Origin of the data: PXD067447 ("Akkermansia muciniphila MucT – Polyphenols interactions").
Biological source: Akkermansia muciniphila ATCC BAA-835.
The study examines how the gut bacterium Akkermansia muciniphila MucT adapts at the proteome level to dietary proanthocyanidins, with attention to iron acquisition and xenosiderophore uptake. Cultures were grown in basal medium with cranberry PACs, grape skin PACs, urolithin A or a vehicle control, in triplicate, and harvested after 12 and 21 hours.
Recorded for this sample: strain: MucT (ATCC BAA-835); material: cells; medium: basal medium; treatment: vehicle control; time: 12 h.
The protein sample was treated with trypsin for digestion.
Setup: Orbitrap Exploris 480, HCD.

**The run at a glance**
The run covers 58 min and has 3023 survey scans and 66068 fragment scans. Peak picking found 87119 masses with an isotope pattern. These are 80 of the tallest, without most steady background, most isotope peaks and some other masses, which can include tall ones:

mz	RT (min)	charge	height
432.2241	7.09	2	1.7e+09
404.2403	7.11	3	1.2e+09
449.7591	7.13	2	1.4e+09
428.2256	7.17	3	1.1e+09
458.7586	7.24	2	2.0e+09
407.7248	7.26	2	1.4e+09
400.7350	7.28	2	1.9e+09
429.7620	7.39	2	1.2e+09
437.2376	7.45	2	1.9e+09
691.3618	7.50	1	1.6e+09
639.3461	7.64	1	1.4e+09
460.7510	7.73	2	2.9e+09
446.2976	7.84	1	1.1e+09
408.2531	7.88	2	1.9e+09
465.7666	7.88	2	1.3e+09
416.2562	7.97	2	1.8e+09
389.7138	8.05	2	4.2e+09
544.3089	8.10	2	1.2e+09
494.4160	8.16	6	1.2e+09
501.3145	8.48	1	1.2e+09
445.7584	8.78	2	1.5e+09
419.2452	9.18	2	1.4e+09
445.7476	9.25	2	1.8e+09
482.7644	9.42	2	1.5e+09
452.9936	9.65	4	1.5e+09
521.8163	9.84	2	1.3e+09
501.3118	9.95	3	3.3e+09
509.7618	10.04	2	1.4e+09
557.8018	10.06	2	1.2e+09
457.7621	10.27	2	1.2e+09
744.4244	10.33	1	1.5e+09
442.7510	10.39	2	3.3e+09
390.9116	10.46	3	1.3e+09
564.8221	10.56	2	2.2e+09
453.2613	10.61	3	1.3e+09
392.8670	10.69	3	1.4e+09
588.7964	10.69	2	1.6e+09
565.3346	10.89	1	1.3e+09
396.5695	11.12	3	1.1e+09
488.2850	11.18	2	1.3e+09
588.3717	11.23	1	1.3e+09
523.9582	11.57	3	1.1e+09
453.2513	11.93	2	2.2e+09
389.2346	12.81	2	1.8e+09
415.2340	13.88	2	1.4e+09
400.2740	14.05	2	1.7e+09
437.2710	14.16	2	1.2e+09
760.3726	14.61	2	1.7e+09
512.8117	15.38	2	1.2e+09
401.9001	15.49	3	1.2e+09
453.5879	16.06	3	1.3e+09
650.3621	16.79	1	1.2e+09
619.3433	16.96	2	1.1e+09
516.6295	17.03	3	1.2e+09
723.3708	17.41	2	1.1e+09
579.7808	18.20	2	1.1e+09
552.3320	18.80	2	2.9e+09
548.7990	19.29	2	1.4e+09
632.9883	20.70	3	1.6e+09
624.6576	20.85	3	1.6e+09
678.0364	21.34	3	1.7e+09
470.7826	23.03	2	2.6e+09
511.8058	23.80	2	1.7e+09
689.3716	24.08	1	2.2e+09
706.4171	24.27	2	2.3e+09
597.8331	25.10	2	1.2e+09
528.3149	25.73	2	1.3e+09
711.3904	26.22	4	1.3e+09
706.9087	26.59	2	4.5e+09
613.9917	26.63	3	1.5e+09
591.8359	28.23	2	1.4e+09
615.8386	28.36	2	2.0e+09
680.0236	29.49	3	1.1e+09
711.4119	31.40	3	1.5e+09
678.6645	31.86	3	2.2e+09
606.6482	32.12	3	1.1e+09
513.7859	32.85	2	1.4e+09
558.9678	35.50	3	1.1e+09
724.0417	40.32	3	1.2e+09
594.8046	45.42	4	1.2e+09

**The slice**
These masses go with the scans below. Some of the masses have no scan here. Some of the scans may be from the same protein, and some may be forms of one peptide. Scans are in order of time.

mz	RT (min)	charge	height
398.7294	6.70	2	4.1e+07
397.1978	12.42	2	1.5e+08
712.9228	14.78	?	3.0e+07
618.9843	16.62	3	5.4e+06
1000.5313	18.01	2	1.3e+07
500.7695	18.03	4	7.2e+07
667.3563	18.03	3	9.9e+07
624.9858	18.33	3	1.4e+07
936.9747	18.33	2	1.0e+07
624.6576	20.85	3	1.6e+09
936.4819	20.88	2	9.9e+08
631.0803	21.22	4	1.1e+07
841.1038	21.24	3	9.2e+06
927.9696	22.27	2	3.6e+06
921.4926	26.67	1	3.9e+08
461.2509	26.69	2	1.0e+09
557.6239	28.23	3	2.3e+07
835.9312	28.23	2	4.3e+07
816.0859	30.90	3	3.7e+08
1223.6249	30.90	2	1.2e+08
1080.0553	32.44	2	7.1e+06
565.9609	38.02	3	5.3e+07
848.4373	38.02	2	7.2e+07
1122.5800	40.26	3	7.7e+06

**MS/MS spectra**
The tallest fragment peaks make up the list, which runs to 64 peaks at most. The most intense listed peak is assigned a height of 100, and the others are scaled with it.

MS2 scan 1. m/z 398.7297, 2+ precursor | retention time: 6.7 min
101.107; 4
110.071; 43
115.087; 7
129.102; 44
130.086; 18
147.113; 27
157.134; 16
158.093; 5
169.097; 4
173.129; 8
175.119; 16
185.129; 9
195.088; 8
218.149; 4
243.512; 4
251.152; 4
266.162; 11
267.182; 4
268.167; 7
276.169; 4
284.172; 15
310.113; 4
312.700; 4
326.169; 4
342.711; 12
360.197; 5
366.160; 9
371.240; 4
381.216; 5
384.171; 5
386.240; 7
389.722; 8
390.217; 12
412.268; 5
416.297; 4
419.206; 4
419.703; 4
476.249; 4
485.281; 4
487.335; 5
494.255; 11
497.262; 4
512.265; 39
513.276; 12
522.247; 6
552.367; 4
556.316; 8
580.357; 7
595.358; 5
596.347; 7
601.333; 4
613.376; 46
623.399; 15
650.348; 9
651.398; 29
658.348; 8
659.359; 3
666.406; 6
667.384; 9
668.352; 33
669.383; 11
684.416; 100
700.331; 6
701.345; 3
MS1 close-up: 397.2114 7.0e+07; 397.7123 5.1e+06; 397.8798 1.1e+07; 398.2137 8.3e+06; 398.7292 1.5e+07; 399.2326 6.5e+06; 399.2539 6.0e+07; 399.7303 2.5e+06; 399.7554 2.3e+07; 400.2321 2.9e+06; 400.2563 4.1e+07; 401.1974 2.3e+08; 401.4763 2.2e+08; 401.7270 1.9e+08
ID: KGVPMHK (confidence 98%)
Annotation: 101.107 a1 | 110.071 immonium H | 129.102 y1-H2O | 130.086 y1-NH3 | 147.113 y1 | 169.097 b2-NH3 | 266.162 y2-H2O | 267.182 b3-H2O | 268.167 b3-NH3 | 284.172 y2 | 326.169 y6-NH3++ | 366.160 internal-PMH | 389.722 prec-H2O++ | 390.217 prec-NH3++ | 494.255 y4-H2O | 512.265 y4 | 650.348 b6 | 668.352 y6

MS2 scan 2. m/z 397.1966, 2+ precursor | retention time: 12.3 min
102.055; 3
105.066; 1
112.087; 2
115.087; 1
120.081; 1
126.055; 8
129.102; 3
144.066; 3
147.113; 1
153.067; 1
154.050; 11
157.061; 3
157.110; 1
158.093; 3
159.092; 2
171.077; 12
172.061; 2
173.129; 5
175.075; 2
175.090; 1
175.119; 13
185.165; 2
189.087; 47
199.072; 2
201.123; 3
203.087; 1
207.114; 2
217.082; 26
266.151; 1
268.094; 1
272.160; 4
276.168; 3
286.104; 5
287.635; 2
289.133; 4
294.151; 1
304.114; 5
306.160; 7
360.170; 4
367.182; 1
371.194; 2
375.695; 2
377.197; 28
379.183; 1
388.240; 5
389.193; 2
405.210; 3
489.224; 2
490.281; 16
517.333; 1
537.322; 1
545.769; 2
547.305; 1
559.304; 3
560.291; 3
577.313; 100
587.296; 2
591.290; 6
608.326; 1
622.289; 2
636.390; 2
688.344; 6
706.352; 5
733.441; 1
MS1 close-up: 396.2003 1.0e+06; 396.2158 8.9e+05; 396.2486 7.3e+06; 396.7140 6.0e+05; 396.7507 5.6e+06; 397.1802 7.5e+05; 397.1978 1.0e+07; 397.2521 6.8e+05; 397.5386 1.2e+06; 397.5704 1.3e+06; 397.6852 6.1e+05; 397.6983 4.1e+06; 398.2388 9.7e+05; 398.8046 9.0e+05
ID: SESLAMR (confidence 98%)
Annotation: 102.055 immonium E | 112.087 immonium R-NH3 | 157.110 y1-H2O | 158.093 y1-NH3 | 173.129 internal-SL-CO | 175.090 internal-AM-CO | 175.119 y1 | 189.087 a2 | 199.072 b2-H2O | 201.123 internal-SL | 203.087 internal-AM | 217.082 b2 | 272.160 internal-SLA | 286.104 b3-H2O | 289.133 y2-NH3 | 304.114 b3 | 306.160 y2 | 360.170 y3-NH3 | 377.197 y3 | 490.281 y4 | 559.304 y5-H2O | 560.291 y5-NH3 | 577.313 y5 | 688.344 y6-H2O | 706.352 y6

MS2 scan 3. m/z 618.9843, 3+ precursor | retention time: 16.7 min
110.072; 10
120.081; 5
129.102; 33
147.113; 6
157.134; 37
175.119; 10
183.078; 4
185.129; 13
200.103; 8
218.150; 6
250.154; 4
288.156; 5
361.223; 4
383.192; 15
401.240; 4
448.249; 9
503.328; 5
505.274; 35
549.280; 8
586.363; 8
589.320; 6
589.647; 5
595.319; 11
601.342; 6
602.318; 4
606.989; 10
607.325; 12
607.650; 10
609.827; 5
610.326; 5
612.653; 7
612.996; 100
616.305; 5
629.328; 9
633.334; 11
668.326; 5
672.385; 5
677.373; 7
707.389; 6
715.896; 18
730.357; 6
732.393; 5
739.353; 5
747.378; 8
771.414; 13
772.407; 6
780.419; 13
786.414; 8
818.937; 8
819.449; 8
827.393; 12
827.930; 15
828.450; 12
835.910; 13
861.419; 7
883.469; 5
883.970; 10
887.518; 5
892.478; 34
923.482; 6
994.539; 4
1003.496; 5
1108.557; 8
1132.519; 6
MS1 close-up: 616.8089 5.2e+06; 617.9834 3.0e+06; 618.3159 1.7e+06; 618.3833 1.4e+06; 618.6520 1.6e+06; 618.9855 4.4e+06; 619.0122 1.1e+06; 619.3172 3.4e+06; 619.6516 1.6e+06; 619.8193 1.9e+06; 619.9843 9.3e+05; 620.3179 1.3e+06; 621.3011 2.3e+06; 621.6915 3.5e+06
ID: ALAN(-17.03)EIKEAANNQGSSVR (confidence 70%)
Annotation: 157.134 a2 | 175.119 y1 | 185.129 b2 | 361.223 y3 | 448.249 y4 | 505.274 y5 | 595.319 b6 | 616.305 y6-NH3 | 633.334 y6 | 730.357 y7-NH3 | 739.353 b15-NH3++ | 747.378 y7 | 827.393 y16-NH3++ | 835.910 y16++ | 861.419 y8 | 923.482 b9 | 994.539 b10 | 1003.496 y10 | 1108.557 b11 | 1132.519 y11

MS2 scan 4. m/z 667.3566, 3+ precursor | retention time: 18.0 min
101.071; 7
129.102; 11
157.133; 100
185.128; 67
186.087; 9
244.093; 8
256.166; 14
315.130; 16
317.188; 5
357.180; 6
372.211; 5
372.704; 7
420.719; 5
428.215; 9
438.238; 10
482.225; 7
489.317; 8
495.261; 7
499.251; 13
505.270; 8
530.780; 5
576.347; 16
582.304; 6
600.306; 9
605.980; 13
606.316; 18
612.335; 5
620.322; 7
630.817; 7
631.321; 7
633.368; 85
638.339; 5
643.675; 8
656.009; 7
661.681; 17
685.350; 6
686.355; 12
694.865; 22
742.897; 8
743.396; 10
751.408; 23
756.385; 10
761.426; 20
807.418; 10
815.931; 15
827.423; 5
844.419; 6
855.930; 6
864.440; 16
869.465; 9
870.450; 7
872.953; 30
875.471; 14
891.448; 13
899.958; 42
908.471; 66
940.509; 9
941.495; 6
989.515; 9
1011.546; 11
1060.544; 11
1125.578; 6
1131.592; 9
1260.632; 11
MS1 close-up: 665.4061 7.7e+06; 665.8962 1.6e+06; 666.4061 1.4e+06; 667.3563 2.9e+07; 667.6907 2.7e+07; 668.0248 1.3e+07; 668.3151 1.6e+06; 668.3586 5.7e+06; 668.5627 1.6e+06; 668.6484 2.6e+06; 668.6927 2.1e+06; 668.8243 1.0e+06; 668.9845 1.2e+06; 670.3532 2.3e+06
ID: ALANEIKEAANNQGSSVRK (confidence 99%)
Annotation: 101.071 immonium Q | 129.102 y1-H2O | 157.133 a2 | 185.128 b2 | 186.087 internal-AN | 244.093 internal-NE | 256.166 b3 | 315.130 internal-ANE | 317.188 y6++ | 357.180 internal-NEI | 372.211 y7-H2O++ | 372.704 y7-NH3++ | 428.215 internal-LANE | 438.238 y8++ | 482.225 b5-NH3 | 489.317 y4 | 495.261 y9++ | 499.251 b5 | 530.780 y10++ | 576.347 y5 | 582.304 y16+++ | 605.980 y17+++ | 606.316 y17+++ isotope | 612.335 b6 | 620.322 b12++ | 630.817 y12++ | 631.321 y12++ isotope | 633.368 y6 | 643.675 y18+++ | 661.681 prec-NH3+++ | 686.355 y13-NH3++ | 694.865 y13++ | 742.897 y14-NH3++ | 743.396 y14-NH3++ isotope | 751.408 y14++ | 756.385 b15++ | 761.426 y7 | 807.418 y15-NH3++ | 815.931 y15++ | 864.440 y16-NH3++ | 869.465 b8 | 872.953 y16++ | 875.471 y8 | 899.958 y17-NH3++ | 908.471 y17++ | 940.509 b9 | 989.515 y9 | 1011.546 b10 | 1060.544 y10 | 1125.578 b11 | 1131.592 y11 | 1260.632 y12

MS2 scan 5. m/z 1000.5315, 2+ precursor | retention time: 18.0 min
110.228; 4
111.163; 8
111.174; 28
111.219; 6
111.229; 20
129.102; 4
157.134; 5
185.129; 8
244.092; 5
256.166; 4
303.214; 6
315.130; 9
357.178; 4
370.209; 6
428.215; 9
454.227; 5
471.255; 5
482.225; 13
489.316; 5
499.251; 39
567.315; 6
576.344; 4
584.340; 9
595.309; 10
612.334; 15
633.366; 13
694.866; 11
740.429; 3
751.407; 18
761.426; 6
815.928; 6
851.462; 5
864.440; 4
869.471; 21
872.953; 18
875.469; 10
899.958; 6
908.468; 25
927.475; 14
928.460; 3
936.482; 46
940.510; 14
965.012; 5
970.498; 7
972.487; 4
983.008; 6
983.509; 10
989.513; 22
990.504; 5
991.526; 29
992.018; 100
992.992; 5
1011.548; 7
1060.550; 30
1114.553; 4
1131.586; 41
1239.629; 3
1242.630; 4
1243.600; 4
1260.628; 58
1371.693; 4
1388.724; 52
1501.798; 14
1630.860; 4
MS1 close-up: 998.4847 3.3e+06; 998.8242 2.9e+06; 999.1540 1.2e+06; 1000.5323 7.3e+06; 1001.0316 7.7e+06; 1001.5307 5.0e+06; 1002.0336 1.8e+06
The same neutral mass as scan 4, in a different charge state and at about the same time. Shared peaks include that scan's y10, y11, y12, y13++, y14++, y15++, y16++ and y17++.
ID: ALANEIKEAANNQGSSVRK (confidence 99%)
Annotation: 129.102 y1-H2O | 157.134 a2 | 185.129 b2 | 244.092 internal-NE | 256.166 b3 | 303.214 y2 | 315.130 internal-ANE | 357.178 internal-NEI | 370.209 b4 | 428.215 internal-LANE | 471.255 a5 | 482.225 b5-NH3 | 489.316 y4 | 499.251 b5 | 576.344 y5 | 584.340 a6 | 595.309 b6-NH3 | 612.334 b6 | 633.366 y6 | 694.866 y13++ | 740.429 b7 | 751.407 y14++ | 761.426 y7 | 815.928 y15++ | 851.462 b8-H2O | 864.440 y16-NH3++ | 869.471 b8 | 872.953 y16++ | 875.469 y8 | 899.958 y17-NH3++ | 908.468 y17++ | 927.475 b18++ | 940.510 b9 | 965.012 y18++ | 972.487 y9-NH3 | 989.513 y9 | 991.526 prec-H2O++ | 992.018 prec-NH3++ | 1011.548 b10 | 1060.550 y10 | 1114.553 y11-NH3 | 1131.586 y11 | 1239.629 b12 | 1243.600 y12-NH3 | 1260.628 y12 | 1371.693 y13-NH3 | 1388.724 y13 | 1501.798 y14 | 1630.860 y15

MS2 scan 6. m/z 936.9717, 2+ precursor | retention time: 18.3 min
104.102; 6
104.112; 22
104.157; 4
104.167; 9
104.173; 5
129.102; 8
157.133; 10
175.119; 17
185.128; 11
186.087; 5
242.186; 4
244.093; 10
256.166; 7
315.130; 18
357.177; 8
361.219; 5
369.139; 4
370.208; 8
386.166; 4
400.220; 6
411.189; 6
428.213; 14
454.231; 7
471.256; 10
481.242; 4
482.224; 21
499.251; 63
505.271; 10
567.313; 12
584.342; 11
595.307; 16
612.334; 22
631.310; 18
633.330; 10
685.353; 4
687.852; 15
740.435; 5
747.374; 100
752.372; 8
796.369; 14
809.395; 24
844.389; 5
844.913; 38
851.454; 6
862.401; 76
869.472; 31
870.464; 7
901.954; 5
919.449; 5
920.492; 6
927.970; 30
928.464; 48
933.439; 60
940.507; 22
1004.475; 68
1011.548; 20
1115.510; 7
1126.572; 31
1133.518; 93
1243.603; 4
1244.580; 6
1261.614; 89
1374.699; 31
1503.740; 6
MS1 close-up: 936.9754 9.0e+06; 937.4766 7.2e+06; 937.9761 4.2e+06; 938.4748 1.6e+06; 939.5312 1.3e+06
Compared with scan 4, this peptide measures about 127.12 Da lighter. The peaks in common include that scan's b2, b3, b5, b6, b8, b9 and b10. Moved by the same mass, divided by the ion's charge: that scan's y9 to 862.401 (y8 here), y10 to 933.439 (y9 here), y11 to 1004.475 (y10 here), y12 to 1133.518 (y11 here), y13++ to 631.310 (y12++ here).
ID: ALANEIKEAAN(+0.98)NQGSSVR (confidence 99%)
Annotation: 157.133 a2 | 175.119 y1 | 185.128 b2 | 186.087 internal-AN | 242.186 internal-IK | 244.093 internal-NE | 256.166 b3 | 315.130 internal-ANE | 357.177 internal-NEI | 361.219 y3 | 370.208 b4 | 400.220 internal-KEAA | 428.213 internal-LANE | 471.256 a5 | 481.242 b5-H2O | 482.224 b5-NH3 | 499.251 b5 | 505.271 y5 | 584.342 a6 | 595.307 b6-NH3 | 612.334 b6 | 631.310 y12++ | 633.330 y6 | 687.852 y13++ | 740.435 b7 | 747.374 y7 | 752.372 y14++ | 809.395 y15++ | 844.389 y8-H2O | 844.913 y16++ | 851.454 b8-H2O | 862.401 y8 | 869.472 b8 | 927.970 prec-H2O++ | 928.464 prec-NH3++ | 933.439 y9 | 940.507 b9 | 1004.475 y10 | 1011.548 b10 | 1115.510 y11-H2O | 1126.572 b11 | 1133.518 y11 | 1243.603 y12-H2O | 1244.580 y12-NH3 | 1261.614 y12 | 1374.699 y13 | 1503.740 y14

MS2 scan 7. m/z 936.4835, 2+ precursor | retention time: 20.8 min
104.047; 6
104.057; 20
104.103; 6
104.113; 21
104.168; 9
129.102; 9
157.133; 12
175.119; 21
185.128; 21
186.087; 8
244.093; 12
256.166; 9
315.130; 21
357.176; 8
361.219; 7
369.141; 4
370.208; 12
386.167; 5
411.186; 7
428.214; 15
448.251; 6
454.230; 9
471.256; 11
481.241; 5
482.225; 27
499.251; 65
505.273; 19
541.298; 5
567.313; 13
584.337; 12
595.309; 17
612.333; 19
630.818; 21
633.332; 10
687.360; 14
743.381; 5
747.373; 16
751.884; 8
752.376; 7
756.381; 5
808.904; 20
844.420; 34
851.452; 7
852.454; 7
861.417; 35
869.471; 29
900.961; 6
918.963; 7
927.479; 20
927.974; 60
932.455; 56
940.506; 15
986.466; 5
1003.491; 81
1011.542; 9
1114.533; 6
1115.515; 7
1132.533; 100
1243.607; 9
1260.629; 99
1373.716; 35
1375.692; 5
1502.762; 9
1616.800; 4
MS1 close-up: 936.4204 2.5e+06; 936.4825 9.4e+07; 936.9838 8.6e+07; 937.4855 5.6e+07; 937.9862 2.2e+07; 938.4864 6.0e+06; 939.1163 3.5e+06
Compared with scan 6, the neutral mass is about 0.98 Da lighter. Shared peaks include that scan's b8, b9, b10, y1, y3, y5, y6 and y7. Shifted by that mass: that scan's y8 to 861.417, y9 to 932.455, y10 to 1003.491, y11 to 1132.533, y12 to 1260.629.
ID: ALANEIKEAANNQGSSVR (confidence 99%)
Annotation: 157.133 a2 | 175.119 y1 | 185.128 b2 | 186.087 internal-AN | 244.093 internal-NE | 256.166 b3 | 315.130 internal-ANE | 357.176 internal-NEI | 361.219 y3 | 370.208 b4 | 386.167 internal-EAAN | 428.214 internal-LANE | 448.251 y4 | 471.256 a5 | 481.241 b5-H2O | 482.225 b5-NH3 | 499.251 b5 | 505.273 y5 | 584.337 a6 | 595.309 b6-NH3 | 612.333 b6 | 630.818 y12++ | 633.332 y6 | 687.360 y13++ | 747.373 y7 | 751.884 y14++ | 756.381 b15++ | 808.904 y15++ | 844.420 y16++ | 852.454 b8-NH3 | 861.417 y8 | 869.471 b8 | 900.961 y17++ | 927.479 prec-H2O++ | 927.974 prec-NH3++ | 932.455 y9 | 940.506 b9 | 986.466 y10-NH3 | 1003.491 y10 | 1011.542 b10 | 1114.533 y11-H2O | 1115.515 y11-NH3 | 1132.533 y11 | 1243.607 y12-NH3 | 1260.629 y12 | 1373.716 y13 | 1502.762 y14 | 1616.800 y15

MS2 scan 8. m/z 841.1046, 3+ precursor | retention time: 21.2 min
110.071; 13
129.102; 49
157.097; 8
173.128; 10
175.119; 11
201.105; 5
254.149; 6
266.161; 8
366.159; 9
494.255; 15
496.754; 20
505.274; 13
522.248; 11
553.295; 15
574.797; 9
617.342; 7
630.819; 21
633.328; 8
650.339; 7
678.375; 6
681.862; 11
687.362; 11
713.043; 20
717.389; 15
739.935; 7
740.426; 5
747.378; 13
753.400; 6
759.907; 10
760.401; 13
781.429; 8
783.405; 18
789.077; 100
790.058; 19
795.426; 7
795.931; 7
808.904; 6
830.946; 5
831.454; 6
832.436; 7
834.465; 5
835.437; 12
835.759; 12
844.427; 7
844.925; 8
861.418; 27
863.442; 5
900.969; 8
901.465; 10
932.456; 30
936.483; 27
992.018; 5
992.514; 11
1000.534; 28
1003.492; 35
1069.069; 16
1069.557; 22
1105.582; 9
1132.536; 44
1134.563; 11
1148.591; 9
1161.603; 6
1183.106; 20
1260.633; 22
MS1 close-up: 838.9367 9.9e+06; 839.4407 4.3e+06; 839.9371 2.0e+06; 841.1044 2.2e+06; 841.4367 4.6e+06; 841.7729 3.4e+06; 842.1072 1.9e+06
Relative to scan 7, this peptide measures about 649.34 Da heavier. Recurring here: that scan's y10, y11, y12, y12++, y13++, y15++, y16++ and y17++. Moved by the same mass: that scan's b2 to 834.465 (b8 here), b5 to 1148.591 (b11 here).
ID: GVPMHKALANEIKEAANNQGSSVR (confidence 99%)
Annotation: 110.071 immonium H | 129.102 a2 | 157.097 b2 | 175.119 y1 | 254.149 b3 | 266.161 internal-HK | 366.159 internal-PMH | 494.255 a5 | 505.274 y5 | 522.248 b5 | 574.797 b11++ | 630.819 y12++ | 633.328 y6 | 650.339 b6 | 678.375 internal-PMHKAL | 687.362 y13++ | 747.378 y7 | 759.907 b14++ | 789.077 y22+++ | 795.426 b15++ | 795.931 b15++ isotope | 808.904 y15++ | 830.946 b16++ | 831.454 b16++ isotope | 834.465 b8 | 835.437 prec-NH3+++ | 844.427 y16++ | 844.925 y16++ isotope | 861.418 y8 | 900.969 y17++ | 901.465 y17++ isotope | 932.456 y9 | 936.483 y18++ | 992.018 y19-NH3++ | 992.514 y19-NH3++ isotope | 1000.534 y19++ | 1003.492 y10 | 1069.069 y20++ | 1132.536 y11 | 1148.591 b11 | 1183.106 y22++ | 1260.633 y12

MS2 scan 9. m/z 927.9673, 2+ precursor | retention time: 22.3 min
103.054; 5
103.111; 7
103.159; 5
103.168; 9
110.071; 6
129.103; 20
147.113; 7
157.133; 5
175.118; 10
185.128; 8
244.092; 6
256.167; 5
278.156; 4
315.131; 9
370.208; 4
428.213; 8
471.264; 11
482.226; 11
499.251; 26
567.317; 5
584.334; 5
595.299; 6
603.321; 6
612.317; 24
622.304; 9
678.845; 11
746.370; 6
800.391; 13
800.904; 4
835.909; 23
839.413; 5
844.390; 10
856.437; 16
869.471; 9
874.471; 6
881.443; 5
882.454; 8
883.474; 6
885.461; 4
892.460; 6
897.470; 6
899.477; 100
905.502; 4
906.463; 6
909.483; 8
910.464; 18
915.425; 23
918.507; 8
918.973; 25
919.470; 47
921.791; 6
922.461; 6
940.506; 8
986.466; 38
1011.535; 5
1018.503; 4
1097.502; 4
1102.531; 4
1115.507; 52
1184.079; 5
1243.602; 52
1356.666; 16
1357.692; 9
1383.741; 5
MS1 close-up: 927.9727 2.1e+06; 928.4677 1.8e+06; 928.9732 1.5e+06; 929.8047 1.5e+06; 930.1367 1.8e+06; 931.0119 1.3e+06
ID: ALANEIKEAANN(-17.03)QGSSVR (confidence 30%); else ALANEIKEAAN(-17.03)NQGSSVR (confidence 30%); else ALANEIKEAANNQ(-17.03)GSSVR (confidence 10%)
The site of the modification is ambiguous.
Annotation for the leading candidate: 157.133 a2 | 175.118 y1 | 185.128 b2 | 244.092 internal-NE | 256.167 b3 | 315.131 internal-ANE | 370.208 b4 | 428.213 internal-LANE | 482.226 b5-NH3 | 499.251 b5 | 622.304 y12++ | 678.845 y13++ | 800.391 y15++ | 835.909 y16++ | 844.390 y8 | 869.471 b8 | 892.460 y17++ | 915.425 y9 | 918.973 prec-H2O++ | 919.470 prec-H2O++ isotope | 940.506 b9 | 986.466 y10 | 1011.535 b10 | 1097.502 y11-H2O | 1115.507 y11 | 1243.602 y12

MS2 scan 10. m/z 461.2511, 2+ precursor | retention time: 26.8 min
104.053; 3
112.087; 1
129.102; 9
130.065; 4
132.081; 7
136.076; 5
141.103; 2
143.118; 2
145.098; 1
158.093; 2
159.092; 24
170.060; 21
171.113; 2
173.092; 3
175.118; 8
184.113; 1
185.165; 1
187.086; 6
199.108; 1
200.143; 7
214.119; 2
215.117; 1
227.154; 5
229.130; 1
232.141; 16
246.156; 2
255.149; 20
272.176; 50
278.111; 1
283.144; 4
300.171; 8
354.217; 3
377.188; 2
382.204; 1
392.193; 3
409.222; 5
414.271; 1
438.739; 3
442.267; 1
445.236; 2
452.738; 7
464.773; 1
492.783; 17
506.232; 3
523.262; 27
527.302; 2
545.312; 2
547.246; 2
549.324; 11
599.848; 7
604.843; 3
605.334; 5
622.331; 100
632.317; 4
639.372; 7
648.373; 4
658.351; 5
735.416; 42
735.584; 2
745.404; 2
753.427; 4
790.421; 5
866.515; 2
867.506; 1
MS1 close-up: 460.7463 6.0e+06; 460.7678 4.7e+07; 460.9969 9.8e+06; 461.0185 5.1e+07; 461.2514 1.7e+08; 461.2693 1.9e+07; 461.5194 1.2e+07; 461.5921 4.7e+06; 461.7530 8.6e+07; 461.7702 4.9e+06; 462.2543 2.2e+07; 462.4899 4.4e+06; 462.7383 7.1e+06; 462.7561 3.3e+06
ID: WIVNYAR (confidence 99%)
Annotation: 112.087 immonium R-NH3 | 136.076 immonium Y | 158.093 y1-NH3 | 159.092 immonium W | 175.118 y1 | 214.119 internal-VN | 229.130 y2-NH3 | 246.156 y2 | 272.176 a2 | 300.171 b2 | 392.193 y3-NH3 | 409.222 y3 | 452.738 prec-NH3++ | 506.232 y4-NH3 | 523.262 y4 | 622.331 y5 | 735.416 y6

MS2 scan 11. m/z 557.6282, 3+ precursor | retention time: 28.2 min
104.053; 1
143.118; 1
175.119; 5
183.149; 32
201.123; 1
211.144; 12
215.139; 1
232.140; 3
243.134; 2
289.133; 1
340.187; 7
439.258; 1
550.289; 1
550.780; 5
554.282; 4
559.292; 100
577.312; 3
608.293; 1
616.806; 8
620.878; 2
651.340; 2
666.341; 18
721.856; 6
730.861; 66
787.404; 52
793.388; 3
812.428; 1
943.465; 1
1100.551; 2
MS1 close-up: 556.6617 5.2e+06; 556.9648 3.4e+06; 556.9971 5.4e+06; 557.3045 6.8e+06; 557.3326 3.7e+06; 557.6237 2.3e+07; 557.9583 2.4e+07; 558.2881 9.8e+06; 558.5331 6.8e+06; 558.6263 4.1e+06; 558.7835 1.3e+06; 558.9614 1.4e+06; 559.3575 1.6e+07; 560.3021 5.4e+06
ID: PLEVDPARSESLAMR (confidence 90%)
Annotation: 104.053 immonium M | 175.119 y1 | 183.149 a2 | 201.123 internal-SL | 211.144 b2 | 215.139 internal-LE-CO | 243.134 internal-LE | 289.133 y2-NH3 | 340.187 b3 | 439.258 b4 | 550.289 y10-H2O++ | 550.780 y10-NH3++ | 554.282 b5 | 559.292 y10++ | 577.312 y5 | 608.293 y11-NH3++ | 616.806 y11++ | 651.340 b6 | 666.341 y12++ | 721.856 y13-H2O++ | 730.861 y13++ | 787.404 y14++ | 793.388 y7 | 1100.551 y10-NH3

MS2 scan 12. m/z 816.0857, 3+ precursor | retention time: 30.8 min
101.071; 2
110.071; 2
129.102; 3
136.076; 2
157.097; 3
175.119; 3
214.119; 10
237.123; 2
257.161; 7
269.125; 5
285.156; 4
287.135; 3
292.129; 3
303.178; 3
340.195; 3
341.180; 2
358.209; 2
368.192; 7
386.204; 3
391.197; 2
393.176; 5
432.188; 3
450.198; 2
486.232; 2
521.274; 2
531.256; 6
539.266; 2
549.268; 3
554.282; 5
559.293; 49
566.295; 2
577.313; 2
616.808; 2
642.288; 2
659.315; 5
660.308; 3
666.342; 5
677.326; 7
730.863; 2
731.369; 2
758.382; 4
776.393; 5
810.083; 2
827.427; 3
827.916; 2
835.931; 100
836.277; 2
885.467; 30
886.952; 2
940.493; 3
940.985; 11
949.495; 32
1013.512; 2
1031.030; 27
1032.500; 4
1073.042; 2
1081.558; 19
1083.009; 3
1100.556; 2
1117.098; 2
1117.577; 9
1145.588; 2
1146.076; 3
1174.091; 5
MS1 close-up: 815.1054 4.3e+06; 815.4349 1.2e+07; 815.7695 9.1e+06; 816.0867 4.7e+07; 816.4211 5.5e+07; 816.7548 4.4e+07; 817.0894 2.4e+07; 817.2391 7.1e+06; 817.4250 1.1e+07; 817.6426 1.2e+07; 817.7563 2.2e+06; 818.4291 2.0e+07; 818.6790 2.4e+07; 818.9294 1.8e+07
Against scan 11, the neutral mass is about 775.37 Da heavier. The peaks in common include that scan's y1, y5, y10++, y11++, y12++ and y13++.
ID: VGGATYQVPLEVDPARSESLAMR (confidence 99%)
Annotation: 101.071 immonium Q | 129.102 a2 | 136.076 immonium Y | 157.097 b2 | 175.119 y1 | 214.119 b3 | 257.161 a4 | 285.156 b4 | 287.135 internal-GGAT | 292.129 internal-YQ | 358.209 a5 | 368.192 b5-H2O | 386.204 b5 | 391.197 internal-YQV | 393.176 internal-TYQ | 521.274 a6 | 531.256 b6-H2O | 549.268 b6 | 554.282 internal-PLEVD | 559.293 y10++ | 577.313 y5 | 616.808 y11++ | 659.315 b7-H2O | 666.342 y12++ | 677.326 b7 | 730.863 y13++ | 731.369 y13++ isotope | 758.382 b8-H2O | 776.393 b8 | 810.083 prec-H2O+++ | 827.427 b16++ | 835.931 y15++ | 885.467 y16++ | 940.493 y17-H2O++ | 940.985 y17-NH3++ | 949.495 y8 | 1031.030 y18++ | 1073.042 y19-NH3++ | 1081.558 y19++ | 1100.556 y10-NH3 | 1117.577 y10 | 1145.588 y21++ | 1174.091 y22++

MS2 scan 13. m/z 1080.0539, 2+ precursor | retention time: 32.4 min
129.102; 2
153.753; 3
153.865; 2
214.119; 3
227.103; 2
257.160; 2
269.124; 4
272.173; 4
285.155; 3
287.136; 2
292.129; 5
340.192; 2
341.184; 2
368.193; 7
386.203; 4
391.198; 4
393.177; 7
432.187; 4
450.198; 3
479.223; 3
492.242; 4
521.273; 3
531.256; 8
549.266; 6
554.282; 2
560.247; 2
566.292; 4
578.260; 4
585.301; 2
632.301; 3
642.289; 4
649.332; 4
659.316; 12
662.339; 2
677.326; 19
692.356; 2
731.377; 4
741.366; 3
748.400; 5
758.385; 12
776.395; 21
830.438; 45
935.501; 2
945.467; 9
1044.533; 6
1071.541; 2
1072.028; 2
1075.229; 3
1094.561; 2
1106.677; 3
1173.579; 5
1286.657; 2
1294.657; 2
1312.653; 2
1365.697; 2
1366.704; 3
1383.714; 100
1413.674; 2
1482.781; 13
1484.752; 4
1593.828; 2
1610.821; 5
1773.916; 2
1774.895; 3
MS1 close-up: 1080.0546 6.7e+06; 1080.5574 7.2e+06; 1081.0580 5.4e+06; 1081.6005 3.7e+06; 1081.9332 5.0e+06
Against scan 12, this peptide measures about 287.14 Da lighter. Recurring here: scan 12's b3, b4, b5, b6, b7 and b8. Shifted by that mass, divided by the ion's charge: that scan's y8 to 662.339 (y6 here), y10 to 830.438 (y8 here), y15++ to 692.356 (y13++ here).
ID: VGGATYQVPLEVDPARSESLA (confidence 99%)
Annotation: 129.102 a2 | 214.119 b3 | 257.160 a4 | 285.155 b4 | 287.136 internal-GGAT | 292.129 internal-YQ | 368.193 b5-H2O | 386.203 b5 | 391.198 internal-YQV | 393.177 internal-TYQ | 492.242 internal-TYQV | 521.273 a6 | 531.256 b6-H2O | 549.266 b6 | 554.282 internal-PLEVD | 649.332 a7 | 659.316 b7-H2O | 662.339 y6 | 677.326 b7 | 692.356 y13++ | 748.400 a8 | 758.385 b8-H2O | 776.395 b8 | 830.438 y8 | 945.467 y9 | 1044.533 y10 | 1071.541 prec-NH3++ | 1173.579 y11 | 1286.657 y12 | 1312.653 b13-NH3 | 1365.697 y13-H2O | 1366.704 y13-H2O isotope | 1383.714 y13 | 1482.781 y14 | 1593.828 y15-NH3 | 1610.821 y15 | 1773.916 y16

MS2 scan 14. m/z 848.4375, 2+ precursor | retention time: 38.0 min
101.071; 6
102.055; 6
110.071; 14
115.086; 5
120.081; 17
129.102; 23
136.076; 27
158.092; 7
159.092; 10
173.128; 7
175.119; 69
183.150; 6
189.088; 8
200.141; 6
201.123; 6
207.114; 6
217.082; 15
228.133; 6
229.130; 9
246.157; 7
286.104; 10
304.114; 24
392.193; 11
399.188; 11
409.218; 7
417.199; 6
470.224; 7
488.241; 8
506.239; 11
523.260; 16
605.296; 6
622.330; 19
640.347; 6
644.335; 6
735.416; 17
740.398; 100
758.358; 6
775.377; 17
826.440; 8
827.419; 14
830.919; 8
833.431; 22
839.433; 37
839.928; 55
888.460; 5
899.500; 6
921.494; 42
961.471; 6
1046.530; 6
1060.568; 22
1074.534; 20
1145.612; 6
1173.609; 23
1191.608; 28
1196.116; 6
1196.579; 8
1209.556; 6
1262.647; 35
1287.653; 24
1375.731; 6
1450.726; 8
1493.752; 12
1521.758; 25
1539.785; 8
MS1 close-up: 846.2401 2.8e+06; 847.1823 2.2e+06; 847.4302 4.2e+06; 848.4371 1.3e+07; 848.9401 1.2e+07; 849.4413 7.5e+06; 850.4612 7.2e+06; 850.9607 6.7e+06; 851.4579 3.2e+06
Compared with scan 10, this peptide measures about 774.37 Da heavier. The peaks in common include that scan's y1, y2, y3, y4, y5 and y6. Shifted by that mass: that scan's b2 to 1074.534 (b9 here).
ID: SESLAMRWIVNYAR (confidence 99%)
Annotation: 102.055 immonium E | 136.076 immonium Y | 158.092 y1-NH3 | 159.092 immonium W | 173.128 internal-SL-CO | 175.119 y1 | 189.088 a2 | 201.123 internal-SL | 217.082 b2 | 229.130 y2-NH3 | 246.157 y2 | 286.104 b3-H2O | 304.114 b3 | 392.193 y3-NH3 | 399.188 b4-H2O | 409.218 y3 | 417.199 b4 | 470.224 b5-H2O | 488.241 b5 | 506.239 y4-NH3 | 523.260 y4 | 622.330 y5 | 640.347 y10++ | 644.335 b11++ | 735.416 y6 | 740.398 y12++ | 758.358 b7-NH3 | 775.377 b7 | 839.433 prec-H2O++ | 839.928 prec-NH3++ | 921.494 y7 | 1060.568 y8-NH3 | 1074.534 b9 | 1145.612 a10 | 1173.609 b10 | 1191.608 y9-NH3 | 1262.647 y10-NH3 | 1287.653 b11 | 1375.731 y11-NH3 | 1450.726 b12 | 1493.752 a13 | 1521.758 b13

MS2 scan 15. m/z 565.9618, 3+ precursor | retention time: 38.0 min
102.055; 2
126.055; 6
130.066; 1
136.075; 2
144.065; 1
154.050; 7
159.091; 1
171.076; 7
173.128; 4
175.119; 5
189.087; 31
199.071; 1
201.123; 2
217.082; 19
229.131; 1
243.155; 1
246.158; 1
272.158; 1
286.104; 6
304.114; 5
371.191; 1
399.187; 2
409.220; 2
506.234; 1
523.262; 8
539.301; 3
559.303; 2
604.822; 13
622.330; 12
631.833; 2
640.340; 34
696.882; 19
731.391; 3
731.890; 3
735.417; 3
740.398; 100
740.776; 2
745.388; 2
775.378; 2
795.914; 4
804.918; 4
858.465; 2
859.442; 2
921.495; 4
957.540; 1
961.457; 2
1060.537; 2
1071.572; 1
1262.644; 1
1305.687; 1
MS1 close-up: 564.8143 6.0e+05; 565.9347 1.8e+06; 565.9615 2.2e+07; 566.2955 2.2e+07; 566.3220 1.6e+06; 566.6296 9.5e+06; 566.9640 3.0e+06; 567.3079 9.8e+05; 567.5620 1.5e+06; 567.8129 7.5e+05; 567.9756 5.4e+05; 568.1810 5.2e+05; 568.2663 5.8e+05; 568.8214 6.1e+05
Same neutral mass as scan 14, at another charge and at about the same time. Recurring here: scan 14's y2, y3, y4, y5, y6, y7, y10++ and y12++.
ID: SESLAMRWIVNYAR (confidence 99%)
Annotation: 102.055 immonium E | 136.075 immonium Y | 159.091 immonium W | 173.128 internal-SL-CO | 175.119 y1 | 189.087 a2 | 199.071 b2-H2O | 201.123 internal-SL | 217.082 b2 | 229.131 y2-NH3 | 246.158 y2 | 272.158 internal-SLA | 286.104 b3-H2O | 304.114 b3 | 399.187 b4-H2O | 409.220 y3 | 506.234 y4-NH3 | 523.262 y4 | 539.301 y8++ | 604.822 y9++ | 622.330 y5 | 631.833 y10-NH3++ | 640.340 y10++ | 696.882 y11++ | 731.391 y12-H2O++ | 731.890 y12-NH3++ | 735.417 y6 | 740.398 y12++ | 775.378 b7 | 795.914 y13-H2O++ | 804.918 y13++ | 921.495 y7 | 961.457 b8 | 1262.644 y10-NH3

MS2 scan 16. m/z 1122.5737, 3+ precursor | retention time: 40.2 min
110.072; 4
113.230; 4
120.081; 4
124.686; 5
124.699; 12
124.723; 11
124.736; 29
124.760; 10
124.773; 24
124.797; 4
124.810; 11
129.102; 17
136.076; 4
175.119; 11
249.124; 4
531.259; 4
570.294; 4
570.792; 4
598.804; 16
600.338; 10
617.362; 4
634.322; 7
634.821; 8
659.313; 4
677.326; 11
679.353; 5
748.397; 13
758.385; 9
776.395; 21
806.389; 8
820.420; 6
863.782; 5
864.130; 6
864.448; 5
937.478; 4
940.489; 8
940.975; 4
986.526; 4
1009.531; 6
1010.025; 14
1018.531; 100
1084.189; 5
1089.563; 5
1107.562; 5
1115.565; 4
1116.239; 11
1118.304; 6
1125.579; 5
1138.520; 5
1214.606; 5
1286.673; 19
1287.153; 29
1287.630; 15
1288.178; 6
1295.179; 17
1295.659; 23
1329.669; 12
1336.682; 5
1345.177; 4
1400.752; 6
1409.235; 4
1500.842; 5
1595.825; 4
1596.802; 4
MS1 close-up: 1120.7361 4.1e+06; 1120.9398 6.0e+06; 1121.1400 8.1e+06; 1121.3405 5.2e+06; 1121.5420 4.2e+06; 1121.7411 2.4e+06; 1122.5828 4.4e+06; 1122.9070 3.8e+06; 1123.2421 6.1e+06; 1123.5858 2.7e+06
ID: VGGATYQVPLEVDPARSESLAM(+15.99)RWIVNYAR isolated at M+1 (confidence 40%)
Annotation: 129.102 a2 | 136.076 immonium Y | 175.119 y1 | 531.259 b6-H2O | 659.313 b7-H2O | 677.326 b7 | 748.397 y12++ | 758.385 b8-H2O | 776.395 b8 | 986.526 b10 | 1009.531 y17-H2O++ | 1010.025 y17-NH3++ | 1018.531 y17++ | 1115.565 b11 | 1116.239 prec-H2O+++ | 1125.579 y19++ | 1295.179 y22++ | 1295.659 y10 | 1329.669 b13

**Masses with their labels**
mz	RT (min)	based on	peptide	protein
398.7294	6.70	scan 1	KGVPMHK	rpsG
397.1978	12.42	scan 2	SESLAMR	rpsG
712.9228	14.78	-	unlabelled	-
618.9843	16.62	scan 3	ALAN(-17.03)EIKEAANNQGSSVR (uncertain)	rpsG, if the peptide is right
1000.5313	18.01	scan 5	ALANEIKEAANNQGSSVRK	rpsG
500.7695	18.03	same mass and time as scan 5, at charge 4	ALANEIKEAANNQGSSVRK	rpsG
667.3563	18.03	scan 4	ALANEIKEAANNQGSSVRK	rpsG
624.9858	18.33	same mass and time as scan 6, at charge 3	ALANEIKEAAN(+0.98)NQGSSVR	rpsG
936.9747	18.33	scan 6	ALANEIKEAAN(+0.98)NQGSSVR	rpsG
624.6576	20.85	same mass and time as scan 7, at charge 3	ALANEIKEAANNQGSSVR	rpsG
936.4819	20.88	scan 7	ALANEIKEAANNQGSSVR	rpsG
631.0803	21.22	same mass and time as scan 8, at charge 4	GVPMHKALANEIKEAANNQGSSVR	rpsG
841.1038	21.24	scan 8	GVPMHKALANEIKEAANNQGSSVR	rpsG
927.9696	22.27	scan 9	ALANEIKEAANN(-17.03)QGSSVR (only a guess)	rpsG, if the peptide is right
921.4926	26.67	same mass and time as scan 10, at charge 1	WIVNYAR	rpsG
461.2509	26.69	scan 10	WIVNYAR	rpsG
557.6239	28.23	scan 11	PLEVDPARSESLAMR	rpsG
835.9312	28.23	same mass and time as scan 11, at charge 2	PLEVDPARSESLAMR	rpsG
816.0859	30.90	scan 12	VGGATYQVPLEVDPARSESLAMR	rpsG
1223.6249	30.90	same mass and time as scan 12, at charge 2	VGGATYQVPLEVDPARSESLAMR	rpsG
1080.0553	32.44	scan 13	VGGATYQVPLEVDPARSESLA	rpsG
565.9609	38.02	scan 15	SESLAMRWIVNYAR	rpsG
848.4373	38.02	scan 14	SESLAMRWIVNYAR	rpsG
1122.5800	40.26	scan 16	VGGATYQVPLEVDPARSESLAM(+15.99)RWIVNYAR isolated at M+1 (only a guess)	rpsG, if the peptide is right

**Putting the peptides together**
- Scans 1, 2, 4, 5, 6, 7, 8, 10, 11, 12, 13, 14 and 15: 10 peptides of Small ribosomal subunit protein uS7 (rpsG, B2UMU3). These scans cover residues 81-110 and 113-138 of its 157 residues. Scans 3, 9 and 16 may belong here too.